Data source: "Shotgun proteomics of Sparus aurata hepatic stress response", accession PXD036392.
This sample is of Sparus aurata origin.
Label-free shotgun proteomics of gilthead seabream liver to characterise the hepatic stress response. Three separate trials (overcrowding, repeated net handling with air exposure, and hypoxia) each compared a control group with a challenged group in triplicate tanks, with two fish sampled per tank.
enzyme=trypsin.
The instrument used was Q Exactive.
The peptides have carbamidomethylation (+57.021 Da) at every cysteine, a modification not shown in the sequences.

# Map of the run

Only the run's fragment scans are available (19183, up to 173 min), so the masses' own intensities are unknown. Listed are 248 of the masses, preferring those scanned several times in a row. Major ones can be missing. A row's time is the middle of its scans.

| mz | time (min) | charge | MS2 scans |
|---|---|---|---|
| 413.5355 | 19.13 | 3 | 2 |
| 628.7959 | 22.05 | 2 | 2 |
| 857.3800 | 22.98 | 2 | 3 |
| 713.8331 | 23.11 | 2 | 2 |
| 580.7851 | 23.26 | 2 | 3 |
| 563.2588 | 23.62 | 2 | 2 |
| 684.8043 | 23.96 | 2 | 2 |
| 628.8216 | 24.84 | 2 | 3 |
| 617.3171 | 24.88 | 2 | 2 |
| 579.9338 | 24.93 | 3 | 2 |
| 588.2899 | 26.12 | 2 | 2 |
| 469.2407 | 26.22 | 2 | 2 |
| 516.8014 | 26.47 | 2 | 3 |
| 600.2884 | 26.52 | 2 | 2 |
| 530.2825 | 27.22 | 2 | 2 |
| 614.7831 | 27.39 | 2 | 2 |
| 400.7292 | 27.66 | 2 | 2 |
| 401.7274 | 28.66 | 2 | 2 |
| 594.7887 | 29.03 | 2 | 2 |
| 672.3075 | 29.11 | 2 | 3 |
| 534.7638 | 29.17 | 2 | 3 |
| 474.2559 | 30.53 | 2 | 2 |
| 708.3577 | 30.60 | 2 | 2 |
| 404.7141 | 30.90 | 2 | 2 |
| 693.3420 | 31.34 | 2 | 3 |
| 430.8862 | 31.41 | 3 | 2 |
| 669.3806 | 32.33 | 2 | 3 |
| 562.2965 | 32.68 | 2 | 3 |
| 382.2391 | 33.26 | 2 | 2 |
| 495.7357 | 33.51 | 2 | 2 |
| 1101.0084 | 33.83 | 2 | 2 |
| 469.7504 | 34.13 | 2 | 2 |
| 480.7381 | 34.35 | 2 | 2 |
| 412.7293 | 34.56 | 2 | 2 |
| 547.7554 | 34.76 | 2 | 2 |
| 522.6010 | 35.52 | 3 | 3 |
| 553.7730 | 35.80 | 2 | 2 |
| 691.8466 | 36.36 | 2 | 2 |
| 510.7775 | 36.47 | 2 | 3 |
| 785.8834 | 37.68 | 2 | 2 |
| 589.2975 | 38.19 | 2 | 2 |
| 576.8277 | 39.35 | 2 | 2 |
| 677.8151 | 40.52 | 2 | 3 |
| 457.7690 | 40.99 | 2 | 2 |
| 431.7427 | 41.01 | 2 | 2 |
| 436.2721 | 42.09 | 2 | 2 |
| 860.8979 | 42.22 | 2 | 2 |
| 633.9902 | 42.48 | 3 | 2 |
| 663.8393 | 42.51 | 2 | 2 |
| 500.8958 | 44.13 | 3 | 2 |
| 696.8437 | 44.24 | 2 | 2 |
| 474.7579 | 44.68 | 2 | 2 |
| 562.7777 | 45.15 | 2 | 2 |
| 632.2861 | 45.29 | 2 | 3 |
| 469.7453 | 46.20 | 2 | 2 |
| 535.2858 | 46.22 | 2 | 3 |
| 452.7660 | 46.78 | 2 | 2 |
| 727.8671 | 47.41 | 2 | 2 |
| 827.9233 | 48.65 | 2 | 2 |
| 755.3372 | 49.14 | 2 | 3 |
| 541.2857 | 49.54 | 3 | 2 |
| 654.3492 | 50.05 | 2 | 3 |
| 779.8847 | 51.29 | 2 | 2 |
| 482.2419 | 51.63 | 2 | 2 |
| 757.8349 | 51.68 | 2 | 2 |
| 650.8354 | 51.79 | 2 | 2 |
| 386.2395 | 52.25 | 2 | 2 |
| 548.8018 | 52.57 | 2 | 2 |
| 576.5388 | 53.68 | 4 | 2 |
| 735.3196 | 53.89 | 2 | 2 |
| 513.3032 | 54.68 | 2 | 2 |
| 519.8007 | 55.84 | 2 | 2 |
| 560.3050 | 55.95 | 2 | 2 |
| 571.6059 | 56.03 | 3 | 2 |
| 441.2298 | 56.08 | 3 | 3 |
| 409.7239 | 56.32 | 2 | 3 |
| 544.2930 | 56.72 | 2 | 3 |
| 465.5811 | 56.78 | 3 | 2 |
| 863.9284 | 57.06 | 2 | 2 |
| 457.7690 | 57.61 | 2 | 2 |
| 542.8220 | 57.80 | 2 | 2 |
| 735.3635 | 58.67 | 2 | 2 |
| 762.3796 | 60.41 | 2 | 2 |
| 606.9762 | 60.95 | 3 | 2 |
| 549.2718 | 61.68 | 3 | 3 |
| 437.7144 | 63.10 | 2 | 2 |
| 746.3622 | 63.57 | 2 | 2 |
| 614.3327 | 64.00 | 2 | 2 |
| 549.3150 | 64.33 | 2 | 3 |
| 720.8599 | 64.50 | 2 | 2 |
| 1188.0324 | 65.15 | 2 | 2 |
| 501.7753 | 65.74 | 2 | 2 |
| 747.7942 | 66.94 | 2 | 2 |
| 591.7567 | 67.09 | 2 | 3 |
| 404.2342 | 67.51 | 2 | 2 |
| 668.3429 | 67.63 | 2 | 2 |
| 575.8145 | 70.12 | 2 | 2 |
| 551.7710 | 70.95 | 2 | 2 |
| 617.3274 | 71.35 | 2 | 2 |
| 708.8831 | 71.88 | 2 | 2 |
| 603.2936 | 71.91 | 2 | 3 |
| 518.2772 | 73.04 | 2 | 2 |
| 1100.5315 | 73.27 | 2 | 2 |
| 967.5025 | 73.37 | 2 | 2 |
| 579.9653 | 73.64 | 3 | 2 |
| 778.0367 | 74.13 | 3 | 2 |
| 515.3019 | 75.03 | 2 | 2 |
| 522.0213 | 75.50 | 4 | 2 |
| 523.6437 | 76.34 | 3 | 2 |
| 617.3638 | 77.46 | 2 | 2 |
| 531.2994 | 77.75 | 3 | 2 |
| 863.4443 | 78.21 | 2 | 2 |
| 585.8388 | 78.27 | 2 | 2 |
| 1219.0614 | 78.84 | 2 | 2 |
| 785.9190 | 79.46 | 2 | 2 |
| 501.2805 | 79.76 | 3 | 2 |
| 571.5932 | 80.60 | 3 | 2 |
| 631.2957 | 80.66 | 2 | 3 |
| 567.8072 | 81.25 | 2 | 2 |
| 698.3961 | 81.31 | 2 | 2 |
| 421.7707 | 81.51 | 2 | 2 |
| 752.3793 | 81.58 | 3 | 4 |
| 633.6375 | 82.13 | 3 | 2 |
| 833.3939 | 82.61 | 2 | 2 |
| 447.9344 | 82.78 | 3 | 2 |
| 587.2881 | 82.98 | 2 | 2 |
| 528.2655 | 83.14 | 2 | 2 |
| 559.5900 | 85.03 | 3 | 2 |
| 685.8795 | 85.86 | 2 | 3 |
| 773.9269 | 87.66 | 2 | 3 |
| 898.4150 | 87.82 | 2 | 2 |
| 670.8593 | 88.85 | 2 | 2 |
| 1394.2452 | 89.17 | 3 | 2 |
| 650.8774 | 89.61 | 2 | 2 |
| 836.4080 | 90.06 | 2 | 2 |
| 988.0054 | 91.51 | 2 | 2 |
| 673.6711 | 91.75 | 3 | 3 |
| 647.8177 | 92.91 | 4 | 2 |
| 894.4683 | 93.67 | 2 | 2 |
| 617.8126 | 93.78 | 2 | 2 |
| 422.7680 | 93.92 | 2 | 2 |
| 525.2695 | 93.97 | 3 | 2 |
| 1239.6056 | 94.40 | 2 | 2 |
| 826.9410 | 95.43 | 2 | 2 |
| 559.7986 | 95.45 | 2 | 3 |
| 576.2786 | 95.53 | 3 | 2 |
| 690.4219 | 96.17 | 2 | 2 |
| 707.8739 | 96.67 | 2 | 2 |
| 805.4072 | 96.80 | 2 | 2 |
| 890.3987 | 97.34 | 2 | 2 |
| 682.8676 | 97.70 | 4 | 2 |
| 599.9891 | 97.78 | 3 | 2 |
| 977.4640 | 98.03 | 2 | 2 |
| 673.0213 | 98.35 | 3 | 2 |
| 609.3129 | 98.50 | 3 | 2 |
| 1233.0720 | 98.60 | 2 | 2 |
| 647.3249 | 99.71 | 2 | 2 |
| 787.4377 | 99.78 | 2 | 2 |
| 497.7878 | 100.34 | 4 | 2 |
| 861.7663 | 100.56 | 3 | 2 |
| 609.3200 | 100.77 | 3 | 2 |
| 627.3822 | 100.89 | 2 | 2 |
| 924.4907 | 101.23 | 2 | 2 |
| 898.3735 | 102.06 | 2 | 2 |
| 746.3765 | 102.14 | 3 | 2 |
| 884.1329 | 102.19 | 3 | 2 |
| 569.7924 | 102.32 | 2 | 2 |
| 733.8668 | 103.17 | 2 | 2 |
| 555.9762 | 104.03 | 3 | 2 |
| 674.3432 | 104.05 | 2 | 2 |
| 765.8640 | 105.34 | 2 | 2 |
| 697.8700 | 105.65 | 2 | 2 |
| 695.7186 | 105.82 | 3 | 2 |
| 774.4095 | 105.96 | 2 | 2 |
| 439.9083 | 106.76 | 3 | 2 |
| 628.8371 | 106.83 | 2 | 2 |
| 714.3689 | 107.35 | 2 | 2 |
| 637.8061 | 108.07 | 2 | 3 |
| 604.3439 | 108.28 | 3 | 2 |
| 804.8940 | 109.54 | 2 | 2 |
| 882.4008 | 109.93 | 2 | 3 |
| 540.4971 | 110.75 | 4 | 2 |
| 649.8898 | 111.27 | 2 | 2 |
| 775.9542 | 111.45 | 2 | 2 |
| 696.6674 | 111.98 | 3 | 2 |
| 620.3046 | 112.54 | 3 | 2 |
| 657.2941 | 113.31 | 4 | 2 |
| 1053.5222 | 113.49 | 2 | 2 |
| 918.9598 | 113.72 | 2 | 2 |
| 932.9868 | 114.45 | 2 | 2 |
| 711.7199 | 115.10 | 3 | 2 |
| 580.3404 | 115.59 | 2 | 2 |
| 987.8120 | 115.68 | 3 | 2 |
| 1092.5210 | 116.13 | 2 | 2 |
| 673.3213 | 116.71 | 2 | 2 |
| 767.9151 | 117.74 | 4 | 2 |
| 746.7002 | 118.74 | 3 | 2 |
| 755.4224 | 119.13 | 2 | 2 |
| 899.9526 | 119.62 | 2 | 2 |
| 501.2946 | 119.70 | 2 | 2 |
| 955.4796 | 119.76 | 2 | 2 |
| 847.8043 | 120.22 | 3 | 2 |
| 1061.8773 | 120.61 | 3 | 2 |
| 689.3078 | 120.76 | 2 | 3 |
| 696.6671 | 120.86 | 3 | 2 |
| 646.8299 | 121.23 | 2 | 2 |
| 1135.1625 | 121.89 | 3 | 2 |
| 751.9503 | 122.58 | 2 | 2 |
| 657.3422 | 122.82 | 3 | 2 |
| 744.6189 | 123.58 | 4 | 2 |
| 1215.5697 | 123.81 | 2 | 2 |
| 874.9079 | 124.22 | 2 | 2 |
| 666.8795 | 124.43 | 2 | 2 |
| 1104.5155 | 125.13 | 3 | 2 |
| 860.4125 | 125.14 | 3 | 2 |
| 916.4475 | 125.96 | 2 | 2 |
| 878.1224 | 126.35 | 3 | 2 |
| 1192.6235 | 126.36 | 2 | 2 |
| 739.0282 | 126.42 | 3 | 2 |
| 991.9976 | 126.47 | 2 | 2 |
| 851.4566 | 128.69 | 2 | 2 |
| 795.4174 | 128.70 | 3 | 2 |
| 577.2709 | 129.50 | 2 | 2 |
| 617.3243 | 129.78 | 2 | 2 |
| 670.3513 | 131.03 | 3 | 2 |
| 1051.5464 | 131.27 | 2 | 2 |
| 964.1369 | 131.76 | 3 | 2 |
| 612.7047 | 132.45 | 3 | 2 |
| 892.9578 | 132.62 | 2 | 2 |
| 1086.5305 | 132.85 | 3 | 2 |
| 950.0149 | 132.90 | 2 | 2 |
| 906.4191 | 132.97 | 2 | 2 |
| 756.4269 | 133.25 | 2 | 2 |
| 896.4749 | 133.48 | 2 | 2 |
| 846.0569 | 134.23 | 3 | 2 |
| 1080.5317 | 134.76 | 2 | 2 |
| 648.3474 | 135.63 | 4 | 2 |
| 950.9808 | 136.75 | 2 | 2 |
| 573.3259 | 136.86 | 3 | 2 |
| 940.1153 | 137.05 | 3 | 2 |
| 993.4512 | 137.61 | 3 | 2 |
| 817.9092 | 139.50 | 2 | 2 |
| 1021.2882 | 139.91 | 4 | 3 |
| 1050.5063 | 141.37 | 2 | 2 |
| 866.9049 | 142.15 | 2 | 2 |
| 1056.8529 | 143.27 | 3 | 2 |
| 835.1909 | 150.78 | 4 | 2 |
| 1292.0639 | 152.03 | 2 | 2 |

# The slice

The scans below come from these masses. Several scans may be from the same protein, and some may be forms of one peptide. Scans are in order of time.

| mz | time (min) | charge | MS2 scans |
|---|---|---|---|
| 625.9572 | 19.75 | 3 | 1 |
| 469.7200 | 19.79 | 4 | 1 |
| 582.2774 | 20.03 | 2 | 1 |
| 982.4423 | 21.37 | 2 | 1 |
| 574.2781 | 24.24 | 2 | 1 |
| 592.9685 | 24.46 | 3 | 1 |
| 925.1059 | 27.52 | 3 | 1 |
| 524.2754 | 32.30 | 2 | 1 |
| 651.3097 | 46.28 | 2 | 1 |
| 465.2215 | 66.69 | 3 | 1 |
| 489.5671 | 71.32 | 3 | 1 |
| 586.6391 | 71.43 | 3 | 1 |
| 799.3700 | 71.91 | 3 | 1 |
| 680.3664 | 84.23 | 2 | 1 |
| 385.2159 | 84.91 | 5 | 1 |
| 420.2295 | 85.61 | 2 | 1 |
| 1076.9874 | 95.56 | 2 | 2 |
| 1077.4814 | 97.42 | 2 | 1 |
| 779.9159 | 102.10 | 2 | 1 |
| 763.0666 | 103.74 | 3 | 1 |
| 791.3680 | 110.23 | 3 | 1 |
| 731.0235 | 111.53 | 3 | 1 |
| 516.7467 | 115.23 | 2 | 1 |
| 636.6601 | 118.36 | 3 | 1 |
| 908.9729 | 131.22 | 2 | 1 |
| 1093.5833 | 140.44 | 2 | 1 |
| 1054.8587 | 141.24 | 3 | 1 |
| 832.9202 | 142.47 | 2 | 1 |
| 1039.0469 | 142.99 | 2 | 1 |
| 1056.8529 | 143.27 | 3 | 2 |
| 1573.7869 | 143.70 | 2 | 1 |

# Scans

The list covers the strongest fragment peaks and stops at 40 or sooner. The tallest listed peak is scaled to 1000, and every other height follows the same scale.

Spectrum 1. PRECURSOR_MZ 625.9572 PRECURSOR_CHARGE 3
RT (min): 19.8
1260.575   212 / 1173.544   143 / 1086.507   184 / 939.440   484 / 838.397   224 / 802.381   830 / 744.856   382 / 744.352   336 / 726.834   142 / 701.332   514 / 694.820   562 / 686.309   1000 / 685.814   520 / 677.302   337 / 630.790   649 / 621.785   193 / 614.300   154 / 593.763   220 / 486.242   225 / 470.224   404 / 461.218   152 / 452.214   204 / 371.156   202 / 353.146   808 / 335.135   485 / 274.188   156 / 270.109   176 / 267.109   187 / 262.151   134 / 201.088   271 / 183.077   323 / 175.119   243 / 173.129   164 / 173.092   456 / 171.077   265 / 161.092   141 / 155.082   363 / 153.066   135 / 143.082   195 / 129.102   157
Peptide matches: {"EASTVQSSFHTSQSHSR": "99%"}
Protein: Plakophilin 3b (LOC115579851, A0A671UC39)
Peak identities:
802.38 → y7+
630.79 → y11++
694.82 → y12++
685.81 → y12-H2O++
701.33 → y6+
939.44 → y8+
173.09 → a2+
470.22 → y8++
744.86 → y13++ 13C
744.35 → y13++
183.08 → b2-H2O+
201.09 → b2+
175.12 → y1+
486.24 → y4+
838.40 → y15++
1260.58 → y11+
371.16 → b4-H2O+
621.79 → y11-H2O++
1086.51 → y9+
270.11 → b3-H2O+
614.30 → y5+
461.22 → y8-H2O++
1173.54 → y10+
262.15 → y2+

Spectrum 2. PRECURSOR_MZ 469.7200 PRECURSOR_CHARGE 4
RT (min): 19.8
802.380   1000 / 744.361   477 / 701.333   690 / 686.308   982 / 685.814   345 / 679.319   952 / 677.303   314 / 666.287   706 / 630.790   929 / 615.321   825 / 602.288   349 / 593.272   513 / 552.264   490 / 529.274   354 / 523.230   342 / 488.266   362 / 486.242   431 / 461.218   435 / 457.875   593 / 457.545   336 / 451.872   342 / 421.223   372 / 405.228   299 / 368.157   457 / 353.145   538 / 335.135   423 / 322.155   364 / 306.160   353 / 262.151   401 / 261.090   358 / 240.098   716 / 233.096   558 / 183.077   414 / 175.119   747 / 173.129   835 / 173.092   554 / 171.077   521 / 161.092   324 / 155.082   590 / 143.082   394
Same neutral mass as scan 1, in a different charge state and at about the same time. Recurring here: that scan's y1+, y2+, y4+, y6+, y7+, y11++ and y13++.
Peptide matches: {"EASTVQSSFHTSQSHSR": "90%"}
Protein: Plakophilin 3b (LOC115579851, A0A671UC39)
Peak identities:
802.38 → y7+
630.79 → y11++
175.12 → y1+
701.33 → y6+
173.09 → a2+
744.36 → y13++
461.22 → y8-H2O++
486.24 → y4+
183.08 → b2-H2O+
262.15 → y2+
685.81 → y12-H2O++

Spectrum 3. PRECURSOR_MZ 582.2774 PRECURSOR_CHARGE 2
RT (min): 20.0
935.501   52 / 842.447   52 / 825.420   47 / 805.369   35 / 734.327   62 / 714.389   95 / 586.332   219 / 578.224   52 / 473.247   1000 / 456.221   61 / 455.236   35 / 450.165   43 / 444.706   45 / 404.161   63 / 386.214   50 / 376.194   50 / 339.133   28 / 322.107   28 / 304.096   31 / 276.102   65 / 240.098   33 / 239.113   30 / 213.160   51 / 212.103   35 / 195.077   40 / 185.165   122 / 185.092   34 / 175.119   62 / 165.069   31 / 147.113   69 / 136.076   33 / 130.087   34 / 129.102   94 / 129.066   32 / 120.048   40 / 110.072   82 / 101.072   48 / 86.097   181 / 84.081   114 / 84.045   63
Peptide matches: {"SSM[Oxidation]QQIPSNR": "99%"}
Protein: Keratin 18b (LOC115584132, A0A671XAV3) (or a close relative)
Peak identities:
473.25 → y4+
586.33 → y5+
86.10 → imm L/I
714.39 → y6+
276.10 → int. M[Oxidation]Q
404.16 → int. M[Oxidation]QQ
84.05 → imm Q-NH3
175.12 → y1+
456.22 → y4-NH3+
578.22 → b5+
842.45 → y7+
376.19 → y3+
101.07 → imm Q
825.42 → y7-NH3+
450.17 → b4+
455.24 → y4-H2O+
185.09 → int. PS
304.10 → b3-H2O+
322.11 → b3+

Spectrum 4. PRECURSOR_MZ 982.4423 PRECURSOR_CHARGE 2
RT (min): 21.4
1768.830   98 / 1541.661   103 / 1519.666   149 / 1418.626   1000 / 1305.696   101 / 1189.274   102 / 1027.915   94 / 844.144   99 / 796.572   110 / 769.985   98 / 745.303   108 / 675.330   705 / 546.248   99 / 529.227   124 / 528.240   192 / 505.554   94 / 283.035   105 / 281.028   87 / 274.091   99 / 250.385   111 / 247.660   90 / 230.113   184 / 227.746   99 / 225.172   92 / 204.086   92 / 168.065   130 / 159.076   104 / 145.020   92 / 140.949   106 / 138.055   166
Peptide matches: {"SAASQTPSTEEAEPSQSEK": "90%"}
Protein: ATPase family AAA domain containing 3A (ATAD3A, A0A671VQ31)
Peak identities:
1418.63 → y13+
675.33 → y6+
528.24 → b6-H2O+
230.11 → b3+
1519.67 → y14+
529.23 → b6-NH3+
159.08 → b2+
546.25 → b6+

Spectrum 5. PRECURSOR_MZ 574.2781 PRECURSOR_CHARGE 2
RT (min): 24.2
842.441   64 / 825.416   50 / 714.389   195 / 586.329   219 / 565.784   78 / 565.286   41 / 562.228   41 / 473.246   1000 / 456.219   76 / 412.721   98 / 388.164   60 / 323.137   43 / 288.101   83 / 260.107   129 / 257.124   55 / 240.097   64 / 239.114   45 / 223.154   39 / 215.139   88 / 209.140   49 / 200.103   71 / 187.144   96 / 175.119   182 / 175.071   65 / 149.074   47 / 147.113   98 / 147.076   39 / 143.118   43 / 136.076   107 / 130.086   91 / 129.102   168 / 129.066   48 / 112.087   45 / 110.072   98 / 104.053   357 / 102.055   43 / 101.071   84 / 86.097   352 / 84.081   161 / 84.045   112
Against scan 3, this peptide measures about 16.00 Da lighter. The peaks in common include scan 3's y1+, y4+, y5+, y6+ and y7+. Shifted by that mass: that scan's b5+ to 562.23.
Peptide matches: {"SSMQQIPSNR": "99%"}
Protein: Keratin 18b (LOC115584132, A0A671XAV3) (or a close relative)
Peak identities:
473.25 → y4+
104.05 → imm M
86.10 → imm L/I
586.33 → y5+
714.39 → y6+
175.12 → y1+
260.11 → int. MQ
84.05 → imm Q-NH3
412.72 → y7-H2O++
101.07 → imm Q
288.10 → b3-H2O+
456.22 → y4-NH3+
175.07 → b2+
842.44 → y7+
388.16 → int. MQQ
257.12 → int. QQ
825.42 → y7-NH3+
112.09 → imm R-NH3
562.23 → b5+
147.08 → a2+

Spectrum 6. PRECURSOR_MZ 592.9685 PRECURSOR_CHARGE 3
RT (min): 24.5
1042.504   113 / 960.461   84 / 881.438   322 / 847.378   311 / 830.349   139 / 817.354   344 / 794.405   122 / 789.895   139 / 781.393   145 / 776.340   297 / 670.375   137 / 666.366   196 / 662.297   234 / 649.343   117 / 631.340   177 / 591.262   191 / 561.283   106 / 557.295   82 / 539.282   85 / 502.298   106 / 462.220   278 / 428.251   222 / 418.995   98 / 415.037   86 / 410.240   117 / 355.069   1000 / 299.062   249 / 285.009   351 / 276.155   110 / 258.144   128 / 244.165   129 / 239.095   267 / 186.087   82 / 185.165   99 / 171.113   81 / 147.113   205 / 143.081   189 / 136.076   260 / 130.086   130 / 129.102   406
Peptide matches: {"TPGRPASTQSYEQNIK": "90%"}
Protein: Eukaryotic translation initiation factor 4E type 2 (EIF4E2, A0A671WQD1)
Peak identities:
129.10 → y1-H2O+
881.44 → y7+
136.08 → imm Y
147.11 → y1+
631.34 → y5+
789.90 → y14++
130.09 → y1-NH3+
794.41 → y6+
649.34 → b7-H2O+
502.30 → y4+
171.11 → a2+

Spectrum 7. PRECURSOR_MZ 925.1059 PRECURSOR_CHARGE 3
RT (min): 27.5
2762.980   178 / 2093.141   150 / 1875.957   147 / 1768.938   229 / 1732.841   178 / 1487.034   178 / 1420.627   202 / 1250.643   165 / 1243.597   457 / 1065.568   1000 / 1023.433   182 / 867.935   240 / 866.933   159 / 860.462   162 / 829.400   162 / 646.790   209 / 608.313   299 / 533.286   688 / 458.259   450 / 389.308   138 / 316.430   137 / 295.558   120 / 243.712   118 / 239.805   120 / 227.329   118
Peptide matches: {"GSGSPPAEEQTPAGEGAGGAPGGPGGGKPVDK": "60%"}
Protein: ATPase family AAA domain containing 3A (ATAD3A, A0A671VQ31), if the peptide is right
Peak identities:
1065.57 → y12+
533.29 → y12++
458.26 → y4+
1023.43 → b11-H2O+
1732.84 → y21+
1250.64 → y15+
866.93 → y21++

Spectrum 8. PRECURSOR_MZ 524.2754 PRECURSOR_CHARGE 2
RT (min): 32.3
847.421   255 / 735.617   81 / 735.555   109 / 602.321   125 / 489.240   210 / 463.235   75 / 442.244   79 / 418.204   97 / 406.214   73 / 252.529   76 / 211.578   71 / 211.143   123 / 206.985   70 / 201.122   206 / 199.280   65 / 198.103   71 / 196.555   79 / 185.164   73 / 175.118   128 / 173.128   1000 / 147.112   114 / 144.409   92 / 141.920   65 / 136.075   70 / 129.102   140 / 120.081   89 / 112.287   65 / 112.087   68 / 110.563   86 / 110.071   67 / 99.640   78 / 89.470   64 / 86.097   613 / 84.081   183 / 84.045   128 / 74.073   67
Peptide matches: {"SLSGTLAQDR": "99%"}
Protein: Plakophilin 3b (LOC115579851, A0A671UC39)
Peak identities:
173.13 → a2+
86.10 → imm L/I
847.42 → y8+
489.24 → y4+
201.12 → b2+
175.12 → y1+
84.05 → imm Q-NH3
602.32 → y5+
418.20 → y3+
112.09 → imm R-NH3

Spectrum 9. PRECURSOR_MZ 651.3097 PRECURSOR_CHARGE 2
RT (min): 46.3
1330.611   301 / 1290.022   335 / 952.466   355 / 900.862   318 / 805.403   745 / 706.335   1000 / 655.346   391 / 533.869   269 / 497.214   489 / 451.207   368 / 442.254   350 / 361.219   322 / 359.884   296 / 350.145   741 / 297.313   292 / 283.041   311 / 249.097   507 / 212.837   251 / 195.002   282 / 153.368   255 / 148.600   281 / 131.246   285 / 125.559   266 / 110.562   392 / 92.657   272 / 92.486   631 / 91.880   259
Peptide matches: {"[Gln->pyro-Glu]-QHTFVETDSVR": "99%"}
Protein: Coatomer subunit delta (ARCN1, A0A671UKN7)
Peak identities:
706.34 → y6+
805.40 → y7+
350.15 → b3+
249.10 → b2+
497.21 → b4+
952.47 → y8+
361.22 → y3+

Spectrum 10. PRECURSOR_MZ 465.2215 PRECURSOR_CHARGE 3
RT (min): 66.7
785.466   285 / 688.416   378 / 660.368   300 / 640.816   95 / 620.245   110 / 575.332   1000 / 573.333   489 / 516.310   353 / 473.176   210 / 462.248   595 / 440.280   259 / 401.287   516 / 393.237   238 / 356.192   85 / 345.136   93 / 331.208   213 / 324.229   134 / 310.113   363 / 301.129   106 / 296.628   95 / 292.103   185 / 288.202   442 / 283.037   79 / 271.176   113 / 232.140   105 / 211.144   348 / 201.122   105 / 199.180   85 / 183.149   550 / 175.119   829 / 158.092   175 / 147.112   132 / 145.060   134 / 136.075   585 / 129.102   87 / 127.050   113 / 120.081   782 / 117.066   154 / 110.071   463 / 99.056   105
Peptide matches: {"GDHYFNSGDLLR": "99%"}
Protein: long-chain-fatty-acid--CoA ligase (LOC115579707, A0A671XXF9)
Peak identities:
175.12 → y1+
120.08 → imm F
136.08 → imm Y
401.29 → y3+
573.33 → y5+
110.07 → imm H
288.20 → y2+
310.11 → b3+
516.31 → y4+
660.37 → y6+
473.18 → b4+
292.10 → b3-H2O+
158.09 → y1-NH3+
145.06 → a2+
271.18 → y2-NH3+
620.25 → b5+
301.13 → int. HY

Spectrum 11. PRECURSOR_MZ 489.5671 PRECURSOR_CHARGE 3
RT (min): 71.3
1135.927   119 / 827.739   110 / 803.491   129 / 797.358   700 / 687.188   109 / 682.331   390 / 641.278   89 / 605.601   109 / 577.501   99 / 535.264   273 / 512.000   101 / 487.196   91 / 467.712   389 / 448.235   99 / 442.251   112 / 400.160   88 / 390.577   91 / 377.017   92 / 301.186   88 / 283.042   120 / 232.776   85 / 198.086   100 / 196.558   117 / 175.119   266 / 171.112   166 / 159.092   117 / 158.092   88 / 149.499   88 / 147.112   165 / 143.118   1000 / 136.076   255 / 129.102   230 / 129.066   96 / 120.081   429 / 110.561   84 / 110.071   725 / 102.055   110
Peptide matches: {"GLQSFHDFSCIR": "99%"}
Protein: Metalloendopeptidase (LOC115586110, A0A671XG76)
Peak identities:
143.12 → a2+
110.07 → imm H
797.36 → y6+
120.08 → imm F
682.33 → y5+
467.71 → y7++
535.26 → y4+
175.12 → y1+
171.11 → b2+
448.24 → y3+
487.20 → int. SFHD
400.16 → int. FHD
158.09 → y1-NH3+

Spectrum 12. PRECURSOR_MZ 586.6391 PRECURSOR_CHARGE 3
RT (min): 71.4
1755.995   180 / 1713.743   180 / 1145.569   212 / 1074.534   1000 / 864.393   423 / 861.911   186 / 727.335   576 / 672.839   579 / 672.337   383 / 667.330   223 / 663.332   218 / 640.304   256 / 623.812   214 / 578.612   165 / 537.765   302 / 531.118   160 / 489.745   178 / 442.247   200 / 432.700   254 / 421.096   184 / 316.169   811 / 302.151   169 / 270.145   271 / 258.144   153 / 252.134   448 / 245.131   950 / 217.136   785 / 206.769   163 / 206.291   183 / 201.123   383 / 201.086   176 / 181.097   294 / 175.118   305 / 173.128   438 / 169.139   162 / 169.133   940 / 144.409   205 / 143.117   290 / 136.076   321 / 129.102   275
Peptide matches: {"IMAVPTAPLHSSGFSSR": "99%"}
Protein: Plakophilin 3b (LOC115579851, A0A671UC39)
Peak identities:
1074.53 → y10+
245.13 → b2+
316.17 → b3+
217.14 → a2+
672.84 → y13++ 13C
727.34 → y7+
252.13 → int. PTA-H2O
864.39 → y8+
672.34 → y13++
175.12 → y1+
537.77 → y10++
270.15 → int. PTA
640.30 → y6+
432.70 → y8++
663.33 → y13-H2O++
623.81 → y12++
1145.57 → y11+
302.15 → int. MAV

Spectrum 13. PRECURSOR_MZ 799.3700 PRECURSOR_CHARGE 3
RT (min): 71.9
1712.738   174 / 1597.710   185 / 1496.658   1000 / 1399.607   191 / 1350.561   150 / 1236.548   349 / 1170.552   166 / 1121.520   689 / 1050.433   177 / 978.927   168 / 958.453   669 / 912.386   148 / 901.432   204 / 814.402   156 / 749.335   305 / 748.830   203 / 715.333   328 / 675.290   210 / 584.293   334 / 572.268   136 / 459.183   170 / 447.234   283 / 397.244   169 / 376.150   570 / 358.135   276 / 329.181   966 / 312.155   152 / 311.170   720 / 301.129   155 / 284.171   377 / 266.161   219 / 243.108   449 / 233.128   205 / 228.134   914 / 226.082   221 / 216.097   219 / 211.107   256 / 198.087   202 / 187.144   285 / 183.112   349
Peptide matches: {"INTLNQDTPYDYGSVMHYHK": "99%"}
Protein: Metalloendopeptidase (LOC115586110, A0A671XG76)
Peak identities:
1496.66 → y12+
329.18 → b3+
228.13 → b2+
311.17 → b3-H2O+
1121.52 → y9+
958.45 → y8+
376.15 → int. PYD
243.11 → int. NQ
284.17 → y2+
1236.55 → y10+
584.29 → y4+
715.33 → y5+
749.34 → y12++ 13C
447.23 → y3+
358.14 → int. NQD
211.11 → b2-NH3+
266.16 → y2-H2O+
216.10 → int. NT
901.43 → y7+
748.83 → y12++
198.09 → int. NT-H2O
1399.61 → y11+
1597.71 → y13+
1712.74 → y14+
459.18 → int. NQDT
814.40 → y6+
301.13 → int. HY
312.16 → b3-NH3+
912.39 → y15-NH3++

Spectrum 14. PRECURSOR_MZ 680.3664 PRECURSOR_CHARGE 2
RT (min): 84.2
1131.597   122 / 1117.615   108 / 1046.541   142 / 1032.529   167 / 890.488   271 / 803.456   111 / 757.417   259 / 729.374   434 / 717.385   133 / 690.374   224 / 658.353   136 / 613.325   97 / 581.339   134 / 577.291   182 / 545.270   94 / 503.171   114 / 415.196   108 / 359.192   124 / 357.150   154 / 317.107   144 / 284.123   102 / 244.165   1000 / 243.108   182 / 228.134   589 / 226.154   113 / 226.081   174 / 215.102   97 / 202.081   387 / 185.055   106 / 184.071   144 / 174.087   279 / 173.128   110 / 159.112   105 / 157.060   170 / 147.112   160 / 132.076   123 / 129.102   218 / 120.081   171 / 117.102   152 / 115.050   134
Peptide matches: {"NQNLSILSEVSR": "99%"}
Protein: Plakophilin 3b (LOC115579851, A0A671UC39)
Peak identities:
890.49 → y8+
690.37 → y6+
577.29 → y5+
243.11 → b2+
226.08 → b2-NH3+
357.15 → b3+
803.46 → y7+
1117.62 → y10+
Probably co-isolated: NSDADVVIWDPK (2+, m/z 679.83): y1+ 147.11, b2+ 202.08, y2+ 244.17, b3+ 317.11, y3+ 359.19, b5+ 503.17, y4+ 545.27, y5+ 658.35, y6+ 757.42

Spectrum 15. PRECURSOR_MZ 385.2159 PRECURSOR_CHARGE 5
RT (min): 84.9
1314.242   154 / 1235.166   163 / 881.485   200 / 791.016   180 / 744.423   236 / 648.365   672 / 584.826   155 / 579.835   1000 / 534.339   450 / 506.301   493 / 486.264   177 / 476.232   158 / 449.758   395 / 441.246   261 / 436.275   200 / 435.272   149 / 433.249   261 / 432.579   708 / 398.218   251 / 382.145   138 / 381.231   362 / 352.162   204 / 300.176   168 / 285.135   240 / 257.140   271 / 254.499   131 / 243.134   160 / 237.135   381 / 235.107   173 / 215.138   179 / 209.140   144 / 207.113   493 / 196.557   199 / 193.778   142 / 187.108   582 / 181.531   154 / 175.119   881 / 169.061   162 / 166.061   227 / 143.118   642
Peptide matches: {"IEGLDVHFIHVRPPHR": "90%"}
Protein: Epoxide hydrolase 1 (LOC115596303, A0A671YVR0)
Peak identities:
579.84 → y9++
175.12 → y1+
432.58 → y10+++
648.37 → y10++
506.30 → y8++
449.76 → y7++
237.14 → int. VH
381.23 → y6++
257.14 → int. HF-CO
441.25 → y7-NH3++
398.22 → int. HFI
285.14 → int. HF
744.42 → y6-NH3+
352.16 → int. DVH
881.49 → y7-NH3+
215.14 → a2+
300.18 → y7+++
243.13 → b2+
209.14 → int. VH-CO

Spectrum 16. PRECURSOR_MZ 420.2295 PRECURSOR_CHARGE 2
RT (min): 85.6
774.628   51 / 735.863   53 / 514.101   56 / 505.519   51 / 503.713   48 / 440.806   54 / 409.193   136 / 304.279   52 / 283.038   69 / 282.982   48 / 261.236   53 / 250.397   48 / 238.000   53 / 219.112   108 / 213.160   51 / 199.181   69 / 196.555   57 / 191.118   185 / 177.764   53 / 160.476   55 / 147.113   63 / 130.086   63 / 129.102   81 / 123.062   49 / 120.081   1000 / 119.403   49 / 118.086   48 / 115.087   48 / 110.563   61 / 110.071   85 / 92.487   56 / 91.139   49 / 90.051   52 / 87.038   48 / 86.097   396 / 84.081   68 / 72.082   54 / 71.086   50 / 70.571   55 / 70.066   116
Peptide matches: unidentified

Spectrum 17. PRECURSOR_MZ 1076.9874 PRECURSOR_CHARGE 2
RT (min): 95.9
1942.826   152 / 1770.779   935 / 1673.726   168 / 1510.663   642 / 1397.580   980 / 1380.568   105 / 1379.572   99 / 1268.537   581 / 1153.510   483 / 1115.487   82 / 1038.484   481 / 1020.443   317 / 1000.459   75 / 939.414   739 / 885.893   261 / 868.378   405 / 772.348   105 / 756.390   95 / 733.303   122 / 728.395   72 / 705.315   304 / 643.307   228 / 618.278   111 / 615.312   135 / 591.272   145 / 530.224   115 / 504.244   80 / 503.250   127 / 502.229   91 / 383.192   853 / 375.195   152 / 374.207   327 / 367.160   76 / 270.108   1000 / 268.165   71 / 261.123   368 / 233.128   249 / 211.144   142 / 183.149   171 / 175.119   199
Peptide matches: {"LPGDPYLEDDVAYNSEAER": "99%"}
Protein: Metalloendopeptidase (LOC115586110, A0A671XG76)
Peak identities:
270.11 → int. PGD
1397.58 → y12+
1770.78 → y15+
383.19 → b4+
939.41 → y8+
1510.66 → y13+
1268.54 → y11+
1153.51 → y10+
1038.48 → y9+
868.38 → y7+
261.12 → int. PY
374.21 → int. PYL
1020.44 → y18++
705.32 → y6+
885.89 → y15++
233.13 → int. PY-CO
643.31 → b6+
175.12 → y1+
183.15 → a2+
1673.73 → y14+
375.20 → y3+
1942.83 → y17+
591.27 → y5+
211.14 → b2+
615.31 → a6+
503.25 → int. PYLE
733.30 → int. PYLEDD
530.22 → int. PGDPY
618.28 → int. PYLED
1380.57 → y12-H2O+ 13C
1379.57 → y12-H2O+
756.39 → b7+
1115.49 → b10+
504.24 → y4+
367.16 → int. PGDP
1000.46 → b9+
728.40 → a7+
268.17 → b3+

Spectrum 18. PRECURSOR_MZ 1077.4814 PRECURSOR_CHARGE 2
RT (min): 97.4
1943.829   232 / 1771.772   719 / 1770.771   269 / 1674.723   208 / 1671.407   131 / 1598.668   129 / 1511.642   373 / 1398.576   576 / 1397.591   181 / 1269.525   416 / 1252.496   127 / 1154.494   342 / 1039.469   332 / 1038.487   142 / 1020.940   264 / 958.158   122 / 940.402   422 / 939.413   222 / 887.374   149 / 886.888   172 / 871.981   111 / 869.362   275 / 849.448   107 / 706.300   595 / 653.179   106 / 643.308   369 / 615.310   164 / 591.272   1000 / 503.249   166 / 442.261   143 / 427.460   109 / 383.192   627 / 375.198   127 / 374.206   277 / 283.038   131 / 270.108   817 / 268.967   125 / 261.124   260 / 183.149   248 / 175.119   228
Relative to scan 17, the neutral mass is about 0.99 Da heavier. Shared peaks include scan 17's b4+, b6+, y1+, y3+ and y5+. Moved by the same mass: that scan's y6+ to 706.30, y7+ to 869.36, y8+ to 940.40, y9+ to 1039.47, y10+ to 1154.49.
Peptide matches: {"LPGDPYLEDDVAYN[Deamidated]SEAER": "99%"}
Protein: Metalloendopeptidase (LOC115586110, A0A671XG76)
Peak identities:
591.27 → y5+
270.11 → int. PGD
1771.77 → y15+
383.19 → b4+
706.30 → y6+
1398.58 → y12+
940.40 → y8+
1269.53 → y11+
1511.64 → y13+
643.31 → b6+
1154.49 → y10+
1039.47 → y9+
374.21 → int. PYL
869.36 → y7+
1020.94 → y18++
261.12 → int. PY
183.15 → a2+
1943.83 → y17+
175.12 → y1+
1674.72 → y14+
503.25 → int. PYLE
615.31 → a6+
375.20 → y3+
1252.50 → y11-NH3+

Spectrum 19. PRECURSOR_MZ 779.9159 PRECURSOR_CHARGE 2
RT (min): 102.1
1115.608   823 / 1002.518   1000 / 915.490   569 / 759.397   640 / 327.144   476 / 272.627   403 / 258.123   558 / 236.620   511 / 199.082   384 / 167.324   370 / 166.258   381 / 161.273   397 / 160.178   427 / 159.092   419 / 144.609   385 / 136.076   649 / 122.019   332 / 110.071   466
Peptide matches: {"WASVLSGVVVEQER": "90%"}
Protein: Plakophilin 3b (LOC115579851, A0A671UC39)
Peak identities:
1002.52 → y9+
1115.61 → y10+
759.40 → y6+
915.49 → y8+
258.12 → b2+
327.14 → b3-H2O+
159.09 → imm W

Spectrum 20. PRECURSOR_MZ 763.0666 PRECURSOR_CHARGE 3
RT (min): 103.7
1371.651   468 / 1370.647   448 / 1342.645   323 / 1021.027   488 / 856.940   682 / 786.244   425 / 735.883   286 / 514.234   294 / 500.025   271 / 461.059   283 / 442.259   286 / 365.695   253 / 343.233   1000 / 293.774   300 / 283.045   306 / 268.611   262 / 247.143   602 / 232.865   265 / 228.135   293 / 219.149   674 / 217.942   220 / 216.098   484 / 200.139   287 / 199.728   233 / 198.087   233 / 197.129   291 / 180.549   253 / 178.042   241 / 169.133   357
Peptide matches: {"VFTNIGNAYRPSTGFFTAPVK": "60%"}
Protein: a variant or close relative of C1q domain-containing protein (A0A671X089), if the peptide is right
Peak identities:
343.23 → y3+
856.94 → y16++
219.15 → a2+
247.14 → b2+
1021.03 → y19++
735.88 → y13++

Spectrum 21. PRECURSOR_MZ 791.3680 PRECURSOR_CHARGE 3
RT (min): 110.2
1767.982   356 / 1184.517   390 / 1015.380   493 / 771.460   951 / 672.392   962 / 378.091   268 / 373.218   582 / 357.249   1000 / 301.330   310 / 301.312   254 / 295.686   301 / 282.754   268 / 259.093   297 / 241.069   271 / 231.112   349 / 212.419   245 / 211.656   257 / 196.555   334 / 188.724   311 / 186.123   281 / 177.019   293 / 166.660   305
Peptide matches: {"YKGDEDCFEESQLVSLDPIK": "60%"}
Protein: pyridoxal 5'-phosphate synthase (PNPO, A0A671WPR2), if the peptide is right
Peak identities:
357.25 → y3+
672.39 → y6+
771.46 → y7+
1015.38 → b8+

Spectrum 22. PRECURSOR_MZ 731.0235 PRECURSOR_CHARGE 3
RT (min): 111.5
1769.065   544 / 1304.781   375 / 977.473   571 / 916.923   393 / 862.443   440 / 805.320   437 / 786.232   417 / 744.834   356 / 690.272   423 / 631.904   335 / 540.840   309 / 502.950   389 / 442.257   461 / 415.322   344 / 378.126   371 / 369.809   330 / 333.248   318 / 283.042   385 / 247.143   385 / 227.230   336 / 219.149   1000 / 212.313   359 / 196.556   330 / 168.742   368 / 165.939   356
Peptide matches: {"VFLLTEHCDVDGIESLTDK": "60%"}
Protein: long-chain-fatty-acid--CoA ligase (LOC115579707, A0A671XXF9), if the peptide is right
Peak identities:
219.15 → a2+
977.47 → y9+
862.44 → y8+
247.14 → b2+
744.83 → y13++

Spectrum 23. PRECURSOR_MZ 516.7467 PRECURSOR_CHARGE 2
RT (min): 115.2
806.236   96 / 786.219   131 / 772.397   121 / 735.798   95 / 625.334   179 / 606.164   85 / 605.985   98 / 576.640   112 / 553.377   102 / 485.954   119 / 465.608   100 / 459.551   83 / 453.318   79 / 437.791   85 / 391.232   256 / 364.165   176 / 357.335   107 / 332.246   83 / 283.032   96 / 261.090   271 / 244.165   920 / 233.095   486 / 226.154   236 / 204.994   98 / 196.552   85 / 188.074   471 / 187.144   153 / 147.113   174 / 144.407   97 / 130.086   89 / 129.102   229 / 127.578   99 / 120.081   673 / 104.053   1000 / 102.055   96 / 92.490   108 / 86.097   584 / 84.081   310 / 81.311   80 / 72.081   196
Peptide matches: {"MEFSFFPK": "99%"}
Protein: Cytochrome P450 3A (LOC115579252, A0A671TVE8)
Peak identities:
104.05 → imm M
244.17 → y2+
120.08 → imm F
233.10 → a2+
84.08 → imm K-NH3
261.09 → b2+
391.23 → y3+
226.15 → y2-H2O+
129.10 → y1-H2O+
625.33 → y5+
147.11 → y1+
772.40 → y6+
102.06 → imm E
130.09 → y1-NH3+

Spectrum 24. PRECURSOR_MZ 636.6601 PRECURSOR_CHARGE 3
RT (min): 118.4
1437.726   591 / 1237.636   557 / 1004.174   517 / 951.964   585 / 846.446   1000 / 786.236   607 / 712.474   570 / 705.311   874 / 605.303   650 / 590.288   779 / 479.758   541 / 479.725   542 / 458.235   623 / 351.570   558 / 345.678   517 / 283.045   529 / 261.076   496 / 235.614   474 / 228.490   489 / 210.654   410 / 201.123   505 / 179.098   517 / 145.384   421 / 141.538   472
Peptide matches: {"SRVDFLQLMIDSQNNK": "90%"}
Protein: Cytochrome P450 3A (LOC115579252, A0A671TVE8)
Peak identities:
846.45 → b7+
705.31 → y6+
590.29 → y5+
605.30 → b5+
458.24 → b4+

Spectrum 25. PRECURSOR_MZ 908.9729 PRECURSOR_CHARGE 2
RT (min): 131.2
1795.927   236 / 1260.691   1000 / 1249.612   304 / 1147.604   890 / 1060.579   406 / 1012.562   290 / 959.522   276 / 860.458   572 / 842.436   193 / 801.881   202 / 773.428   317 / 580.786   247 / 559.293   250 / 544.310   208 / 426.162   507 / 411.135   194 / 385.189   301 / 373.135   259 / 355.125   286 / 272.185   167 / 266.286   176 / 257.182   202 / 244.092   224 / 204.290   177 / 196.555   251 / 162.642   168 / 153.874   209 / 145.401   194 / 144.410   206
Peptide matches: {"EDGAAILSTVSTIAQNAR": "90%"}
Protein: NADH-ubiquinone oxidoreductase 75 kDa subunit, mitochondrial (NDUFS1, A0A671UI22)
Peak identities:
1260.69 → y12+
1147.60 → y11+
860.46 → y8+
426.16 → b5-H2O+
1060.58 → y10+
773.43 → y7+
355.13 → b4-H2O+
959.52 → y9+
373.14 → b4+
559.29 → y5+
244.09 → int. DGA

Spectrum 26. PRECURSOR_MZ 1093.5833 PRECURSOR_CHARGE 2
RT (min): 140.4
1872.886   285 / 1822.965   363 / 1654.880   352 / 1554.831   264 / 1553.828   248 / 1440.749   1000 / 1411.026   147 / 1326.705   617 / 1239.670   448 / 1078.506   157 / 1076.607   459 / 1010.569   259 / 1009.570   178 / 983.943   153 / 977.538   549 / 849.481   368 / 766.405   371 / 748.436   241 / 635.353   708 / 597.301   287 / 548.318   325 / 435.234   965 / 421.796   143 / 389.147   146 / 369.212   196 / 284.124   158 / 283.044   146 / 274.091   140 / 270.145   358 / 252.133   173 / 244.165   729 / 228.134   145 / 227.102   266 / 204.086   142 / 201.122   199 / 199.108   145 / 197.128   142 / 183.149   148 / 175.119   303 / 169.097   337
Peptide matches: {"LSYPATLNSYVQTISLPYR": "99%"}
Protein: trypsin (LOC115578952, A0A671W1D8)
Peak identities:
1440.75 → y12+
435.23 → y3+
635.35 → y5+
1326.71 → y11+
977.54 → y8+
1076.61 → y9+
1239.67 → y10+
849.48 → y7+
1822.97 → y16+
270.15 → int. PAT
1654.88 → y14+
169.10 → int. PA
548.32 → y4+
175.12 → y1+
1554.83 → y13+ 13C
1553.83 → y13+
748.44 → y6+
201.12 → b2+
252.13 → int. PAT-H2O
228.13 → int. LN

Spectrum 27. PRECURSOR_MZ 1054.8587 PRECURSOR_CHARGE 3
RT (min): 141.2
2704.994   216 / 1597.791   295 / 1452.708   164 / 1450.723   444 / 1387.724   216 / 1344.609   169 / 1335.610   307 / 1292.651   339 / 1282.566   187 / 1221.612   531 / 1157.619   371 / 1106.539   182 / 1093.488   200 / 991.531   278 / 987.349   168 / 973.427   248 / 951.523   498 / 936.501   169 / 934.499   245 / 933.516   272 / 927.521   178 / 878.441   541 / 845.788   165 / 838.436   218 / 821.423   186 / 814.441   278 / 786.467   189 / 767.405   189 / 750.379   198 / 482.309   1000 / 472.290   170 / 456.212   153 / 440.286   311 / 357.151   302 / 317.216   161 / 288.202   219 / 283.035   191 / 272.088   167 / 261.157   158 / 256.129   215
Peptide matches: {"NNQPTLVAIPDSSVEFGTATEISQM[Oxidation]DIIR": "90%"}
Protein: Metalloendopeptidase (LOC115586110, A0A671XG76)
Peak identities:
878.44 → y7+
1221.61 → y10+
951.52 → b9+
1450.72 → y13+
1157.62 → y10-CH4SO+
1292.65 → y11+
357.15 → b3+
1597.79 → y14+
814.44 → y7-CH4SO+
991.53 → y8+
933.52 → b9-H2O+
934.50 → b9-NH3+
288.20 → y2+
838.44 → b8+
750.38 → b7-NH3+
767.41 → b7+
821.42 → b8-NH3+
927.52 → y8-CH4SO+

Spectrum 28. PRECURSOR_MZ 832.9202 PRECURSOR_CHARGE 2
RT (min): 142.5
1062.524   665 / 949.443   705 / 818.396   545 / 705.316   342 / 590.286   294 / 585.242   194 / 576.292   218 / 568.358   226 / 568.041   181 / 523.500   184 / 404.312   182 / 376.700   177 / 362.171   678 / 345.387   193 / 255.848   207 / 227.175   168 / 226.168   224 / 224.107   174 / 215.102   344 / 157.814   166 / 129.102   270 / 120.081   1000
Compared with scan 24, this peptide measures about 243.13 Da lighter. Recurring here: that scan's y5+ and y6+. Shifted by that mass: scan 24's b4+ to 215.10 (b2+ here), b5+ to 362.17 (b3+ here).
Peptide matches: {"VDFLQLMIDSQNNK": "99%"}
Protein: Cytochrome P450 3A (LOC115579252, A0A671TVE8)
Peak identities:
120.08 → imm F
949.44 → y8+
362.17 → b3+
1062.52 → y9+
818.40 → y7+
215.10 → b2+
705.32 → y6+
590.29 → y5+
129.10 → y1-H2O+

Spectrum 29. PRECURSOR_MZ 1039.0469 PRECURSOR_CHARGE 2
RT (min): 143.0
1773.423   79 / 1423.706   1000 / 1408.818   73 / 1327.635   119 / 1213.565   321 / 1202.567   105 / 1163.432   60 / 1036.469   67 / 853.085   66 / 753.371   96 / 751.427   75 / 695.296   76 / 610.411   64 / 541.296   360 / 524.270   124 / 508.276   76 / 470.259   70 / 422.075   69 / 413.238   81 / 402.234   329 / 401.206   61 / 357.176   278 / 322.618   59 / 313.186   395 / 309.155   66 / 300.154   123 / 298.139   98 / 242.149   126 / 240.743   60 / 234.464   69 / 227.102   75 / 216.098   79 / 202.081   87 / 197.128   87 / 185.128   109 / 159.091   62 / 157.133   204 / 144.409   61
Peptide matches: {"AIQLDIPLPEAYSFESVGK": "90%"}
Protein: N-acyl-aromatic-L-amino acid amidohydrolase (LOC115583304, A0A671TVW0)
Peak identities:
1423.71 → y13+
313.19 → b3+
541.30 → b5+
1213.57 → y11+
357.18 → int. QLD
157.13 → a2+
242.15 → int. IQ
524.27 → b5-NH3+
185.13 → b2+
298.14 → int. PEA
753.37 → y7+
508.28 → int. PLPEA
695.30 → int. PEAYSF
751.43 → b7+
227.10 → int. PE
470.26 → int. IQLD

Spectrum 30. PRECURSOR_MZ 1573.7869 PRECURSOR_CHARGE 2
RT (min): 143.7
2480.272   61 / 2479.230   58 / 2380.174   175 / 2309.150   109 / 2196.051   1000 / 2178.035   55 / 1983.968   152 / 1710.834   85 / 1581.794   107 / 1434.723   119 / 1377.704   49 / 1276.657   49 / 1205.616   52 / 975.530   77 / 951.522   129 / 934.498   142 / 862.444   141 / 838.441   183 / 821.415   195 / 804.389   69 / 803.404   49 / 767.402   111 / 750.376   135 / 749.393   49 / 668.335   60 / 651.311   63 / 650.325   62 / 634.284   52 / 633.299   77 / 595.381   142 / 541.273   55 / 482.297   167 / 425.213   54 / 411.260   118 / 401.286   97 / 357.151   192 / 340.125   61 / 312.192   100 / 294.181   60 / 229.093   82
Relative to scan 27, the neutral mass is about 16.00 Da lighter. Shared peaks include that scan's b3+, b7+, b8+ and b9+. Moved by the same mass: scan 27's y7+ to 862.44, y8+ to 975.53, y10+ to 1205.62, y11+ to 1276.66, y13+ to 1434.72.
Peptide matches: {"NNQPTLVAIPDSSVEFGTATEISQMDIIR": "99%"}
Protein: Metalloendopeptidase (LOC115586110, A0A671XG76)
Peak identities:
2196.05 → y20+
821.42 → b8-NH3+
357.15 → b3+
838.44 → b8+
2380.17 → y22+
482.30 → int. PTLVA
1983.97 → y18+
595.38 → int. PTLVAI
934.50 → b9-NH3+
862.44 → y7+
750.38 → b7-NH3+
951.52 → b9+
1434.72 → y13+
411.26 → int. PTLV
767.40 → b7+
2309.15 → y21+
1581.79 → y14+
312.19 → int. PTL
401.29 → y3+
1710.83 → y15+
229.09 → b2+
975.53 → y8+
651.31 → b6-NH3+
650.33 → b6-H2O+
340.13 → b3-NH3+
294.18 → int. PTL-H2O
668.34 → b6+
2479.23 → y23+
2178.04 → y20-H2O+
1205.62 → y10+
1276.66 → y11+
749.39 → b7-H2O+
1377.70 → y12+

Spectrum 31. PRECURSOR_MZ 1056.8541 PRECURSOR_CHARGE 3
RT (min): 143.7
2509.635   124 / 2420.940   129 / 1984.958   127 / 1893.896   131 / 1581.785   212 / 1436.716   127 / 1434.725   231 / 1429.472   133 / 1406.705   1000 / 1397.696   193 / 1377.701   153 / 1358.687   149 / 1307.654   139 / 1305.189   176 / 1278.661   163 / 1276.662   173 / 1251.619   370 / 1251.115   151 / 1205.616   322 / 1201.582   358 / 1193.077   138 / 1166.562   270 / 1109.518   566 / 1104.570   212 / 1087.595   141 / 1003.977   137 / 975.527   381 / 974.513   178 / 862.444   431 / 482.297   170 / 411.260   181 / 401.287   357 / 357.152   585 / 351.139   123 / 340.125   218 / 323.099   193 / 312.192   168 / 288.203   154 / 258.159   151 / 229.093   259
Against scan 30, this peptide measures about 21.98 Da heavier. Shared peaks include scan 30's y3+, y7+, y8+, y10+, y11+, y12+, y13+ and y14+.
Peptide matches: {"NNQPTLVAIPDSSVEFGTATEISQMDIIR + a sodium ion in place of a proton (+21.982 Da) (site open)": "90%"}
Protein: Metalloendopeptidase (LOC115586110, A0A671XG76)
Peak identities:
1406.71 → y26++
357.15 → b3+
1109.52 → y20++
862.44 → y7+
975.53 → y8+
1251.62 → y23++ 13C
1201.58 → y22++
401.29 → y3+
1205.62 → y10+
229.09 → b2+
1434.73 → y13+
340.13 → b3-NH3+
1581.79 → y14+
1104.57 → y9+
1397.70 → y26-H2O++
411.26 → int. PTLV
1276.66 → y11+
482.30 → int. PTLVA
312.19 → int. PTL
288.20 → y2+
1377.70 → y12+
1251.12 → y23++
1307.65 → y24++
1193.08 → y22-NH3++

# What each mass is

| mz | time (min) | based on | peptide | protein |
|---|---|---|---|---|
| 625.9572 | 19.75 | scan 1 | EASTVQSSFHTSQSHSR | Plakophilin 3b (A0A671UC39) |
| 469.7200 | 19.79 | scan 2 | EASTVQSSFHTSQSHSR | Plakophilin 3b (A0A671UC39) |
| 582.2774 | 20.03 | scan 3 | SSM[Oxidation]QQIPSNR | Keratin 18b (A0A671XAV3) (or a close relative) |
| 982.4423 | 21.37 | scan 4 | SAASQTPSTEEAEPSQSEK | ATAD3A |
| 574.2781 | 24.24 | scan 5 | SSMQQIPSNR | Keratin 18b (A0A671XAV3) (or a close relative) |
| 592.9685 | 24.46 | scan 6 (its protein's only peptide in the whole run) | TPGRPASTQSYEQNIK | EIF4E2 (rests on one peptide) |
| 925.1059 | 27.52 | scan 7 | GSGSPPAEEQTPAGEGAGGAPGGPGGGKPVDK (uncertain) | ATAD3A, if the peptide is right |
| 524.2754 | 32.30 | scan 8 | SLSGTLAQDR | Plakophilin 3b (A0A671UC39) |
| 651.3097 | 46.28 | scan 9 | [Gln->pyro-Glu]-QHTFVETDSVR | ARCN1 |
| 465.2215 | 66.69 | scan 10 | GDHYFNSGDLLR | long-chain-fatty-acid--CoA ligase (A0A671XXF9) |
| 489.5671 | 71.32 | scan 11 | GLQSFHDFSCIR | Metalloendopeptidase (A0A671XG76) |
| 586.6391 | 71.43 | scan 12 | IMAVPTAPLHSSGFSSR | Plakophilin 3b (A0A671UC39) |
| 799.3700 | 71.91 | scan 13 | INTLNQDTPYDYGSVMHYHK | Metalloendopeptidase (A0A671XG76) |
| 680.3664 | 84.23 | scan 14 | NQNLSILSEVSR | Plakophilin 3b (A0A671UC39) |
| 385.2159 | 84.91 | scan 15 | IEGLDVHFIHVRPPHR | Epoxide hydrolase 1 (A0A671YVR0) |
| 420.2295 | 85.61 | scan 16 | unassigned | - |
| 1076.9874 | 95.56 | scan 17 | LPGDPYLEDDVAYNSEAER | Metalloendopeptidase (A0A671XG76) |
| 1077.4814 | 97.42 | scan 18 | LPGDPYLEDDVAYN[Deamidated]SEAER | Metalloendopeptidase (A0A671XG76) |
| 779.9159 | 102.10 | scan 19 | WASVLSGVVVEQER | Plakophilin 3b (A0A671UC39) |
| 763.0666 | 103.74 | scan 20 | VFTNIGNAYRPSTGFFTAPVK (uncertain) | a variant or close relative of C1q domain-containing protein (A0A671X089), if the peptide is right |
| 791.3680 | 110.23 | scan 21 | YKGDEDCFEESQLVSLDPIK (uncertain) | PNPO, if the peptide is right |
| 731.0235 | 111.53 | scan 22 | VFLLTEHCDVDGIESLTDK (uncertain) | long-chain-fatty-acid--CoA ligase (A0A671XXF9), if the peptide is right |
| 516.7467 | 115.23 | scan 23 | MEFSFFPK | Cytochrome P450 3A (A0A671TVE8) |
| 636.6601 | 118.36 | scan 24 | SRVDFLQLMIDSQNNK | Cytochrome P450 3A (A0A671TVE8) |
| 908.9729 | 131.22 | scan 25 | EDGAAILSTVSTIAQNAR | NDUFS1 |
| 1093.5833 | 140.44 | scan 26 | LSYPATLNSYVQTISLPYR | trypsin (A0A671W1D8) |
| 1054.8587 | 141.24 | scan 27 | NNQPTLVAIPDSSVEFGTATEISQM[Oxidation]DIIR | Metalloendopeptidase (A0A671XG76) |
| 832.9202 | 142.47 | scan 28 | VDFLQLMIDSQNNK | Cytochrome P450 3A (A0A671TVE8) |
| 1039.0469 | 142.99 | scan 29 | AIQLDIPLPEAYSFESVGK | N-acyl-aromatic-L-amino acid amidohydrolase (A0A671TVW0) |
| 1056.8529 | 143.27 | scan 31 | NNQPTLVAIPDSSVEFGTATEISQMDIIR + a sodium ion in place of a proton (+21.982 Da) (site open) | Metalloendopeptidase (A0A671XG76) |
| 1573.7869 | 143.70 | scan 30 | NNQPTLVAIPDSSVEFGTATEISQMDIIR | Metalloendopeptidase (A0A671XG76) |

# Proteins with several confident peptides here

- Scans 1, 2, 8, 12, 14 and 19: 5 peptides of Plakophilin 3b (LOC115579851, A0A671UC39). These scans cover residues 97-113, 126-142, 183-192, 562-573 and 621-634 of its 779 residues.
- Scans 11, 13, 17, 18, 27, 30 and 31: 4 peptides of Metalloendopeptidase (LOC115586110, A0A671XG76). These scans cover residues 40-58, 99-110, 196-215 and 221-249 of its 256 residues.
- Scans 23, 24 and 28: 3 peptides of Cytochrome P450 3A (LOC115579252, A0A671TVE8). These scans cover residues 236-243 and 267-282 of its 512 residues.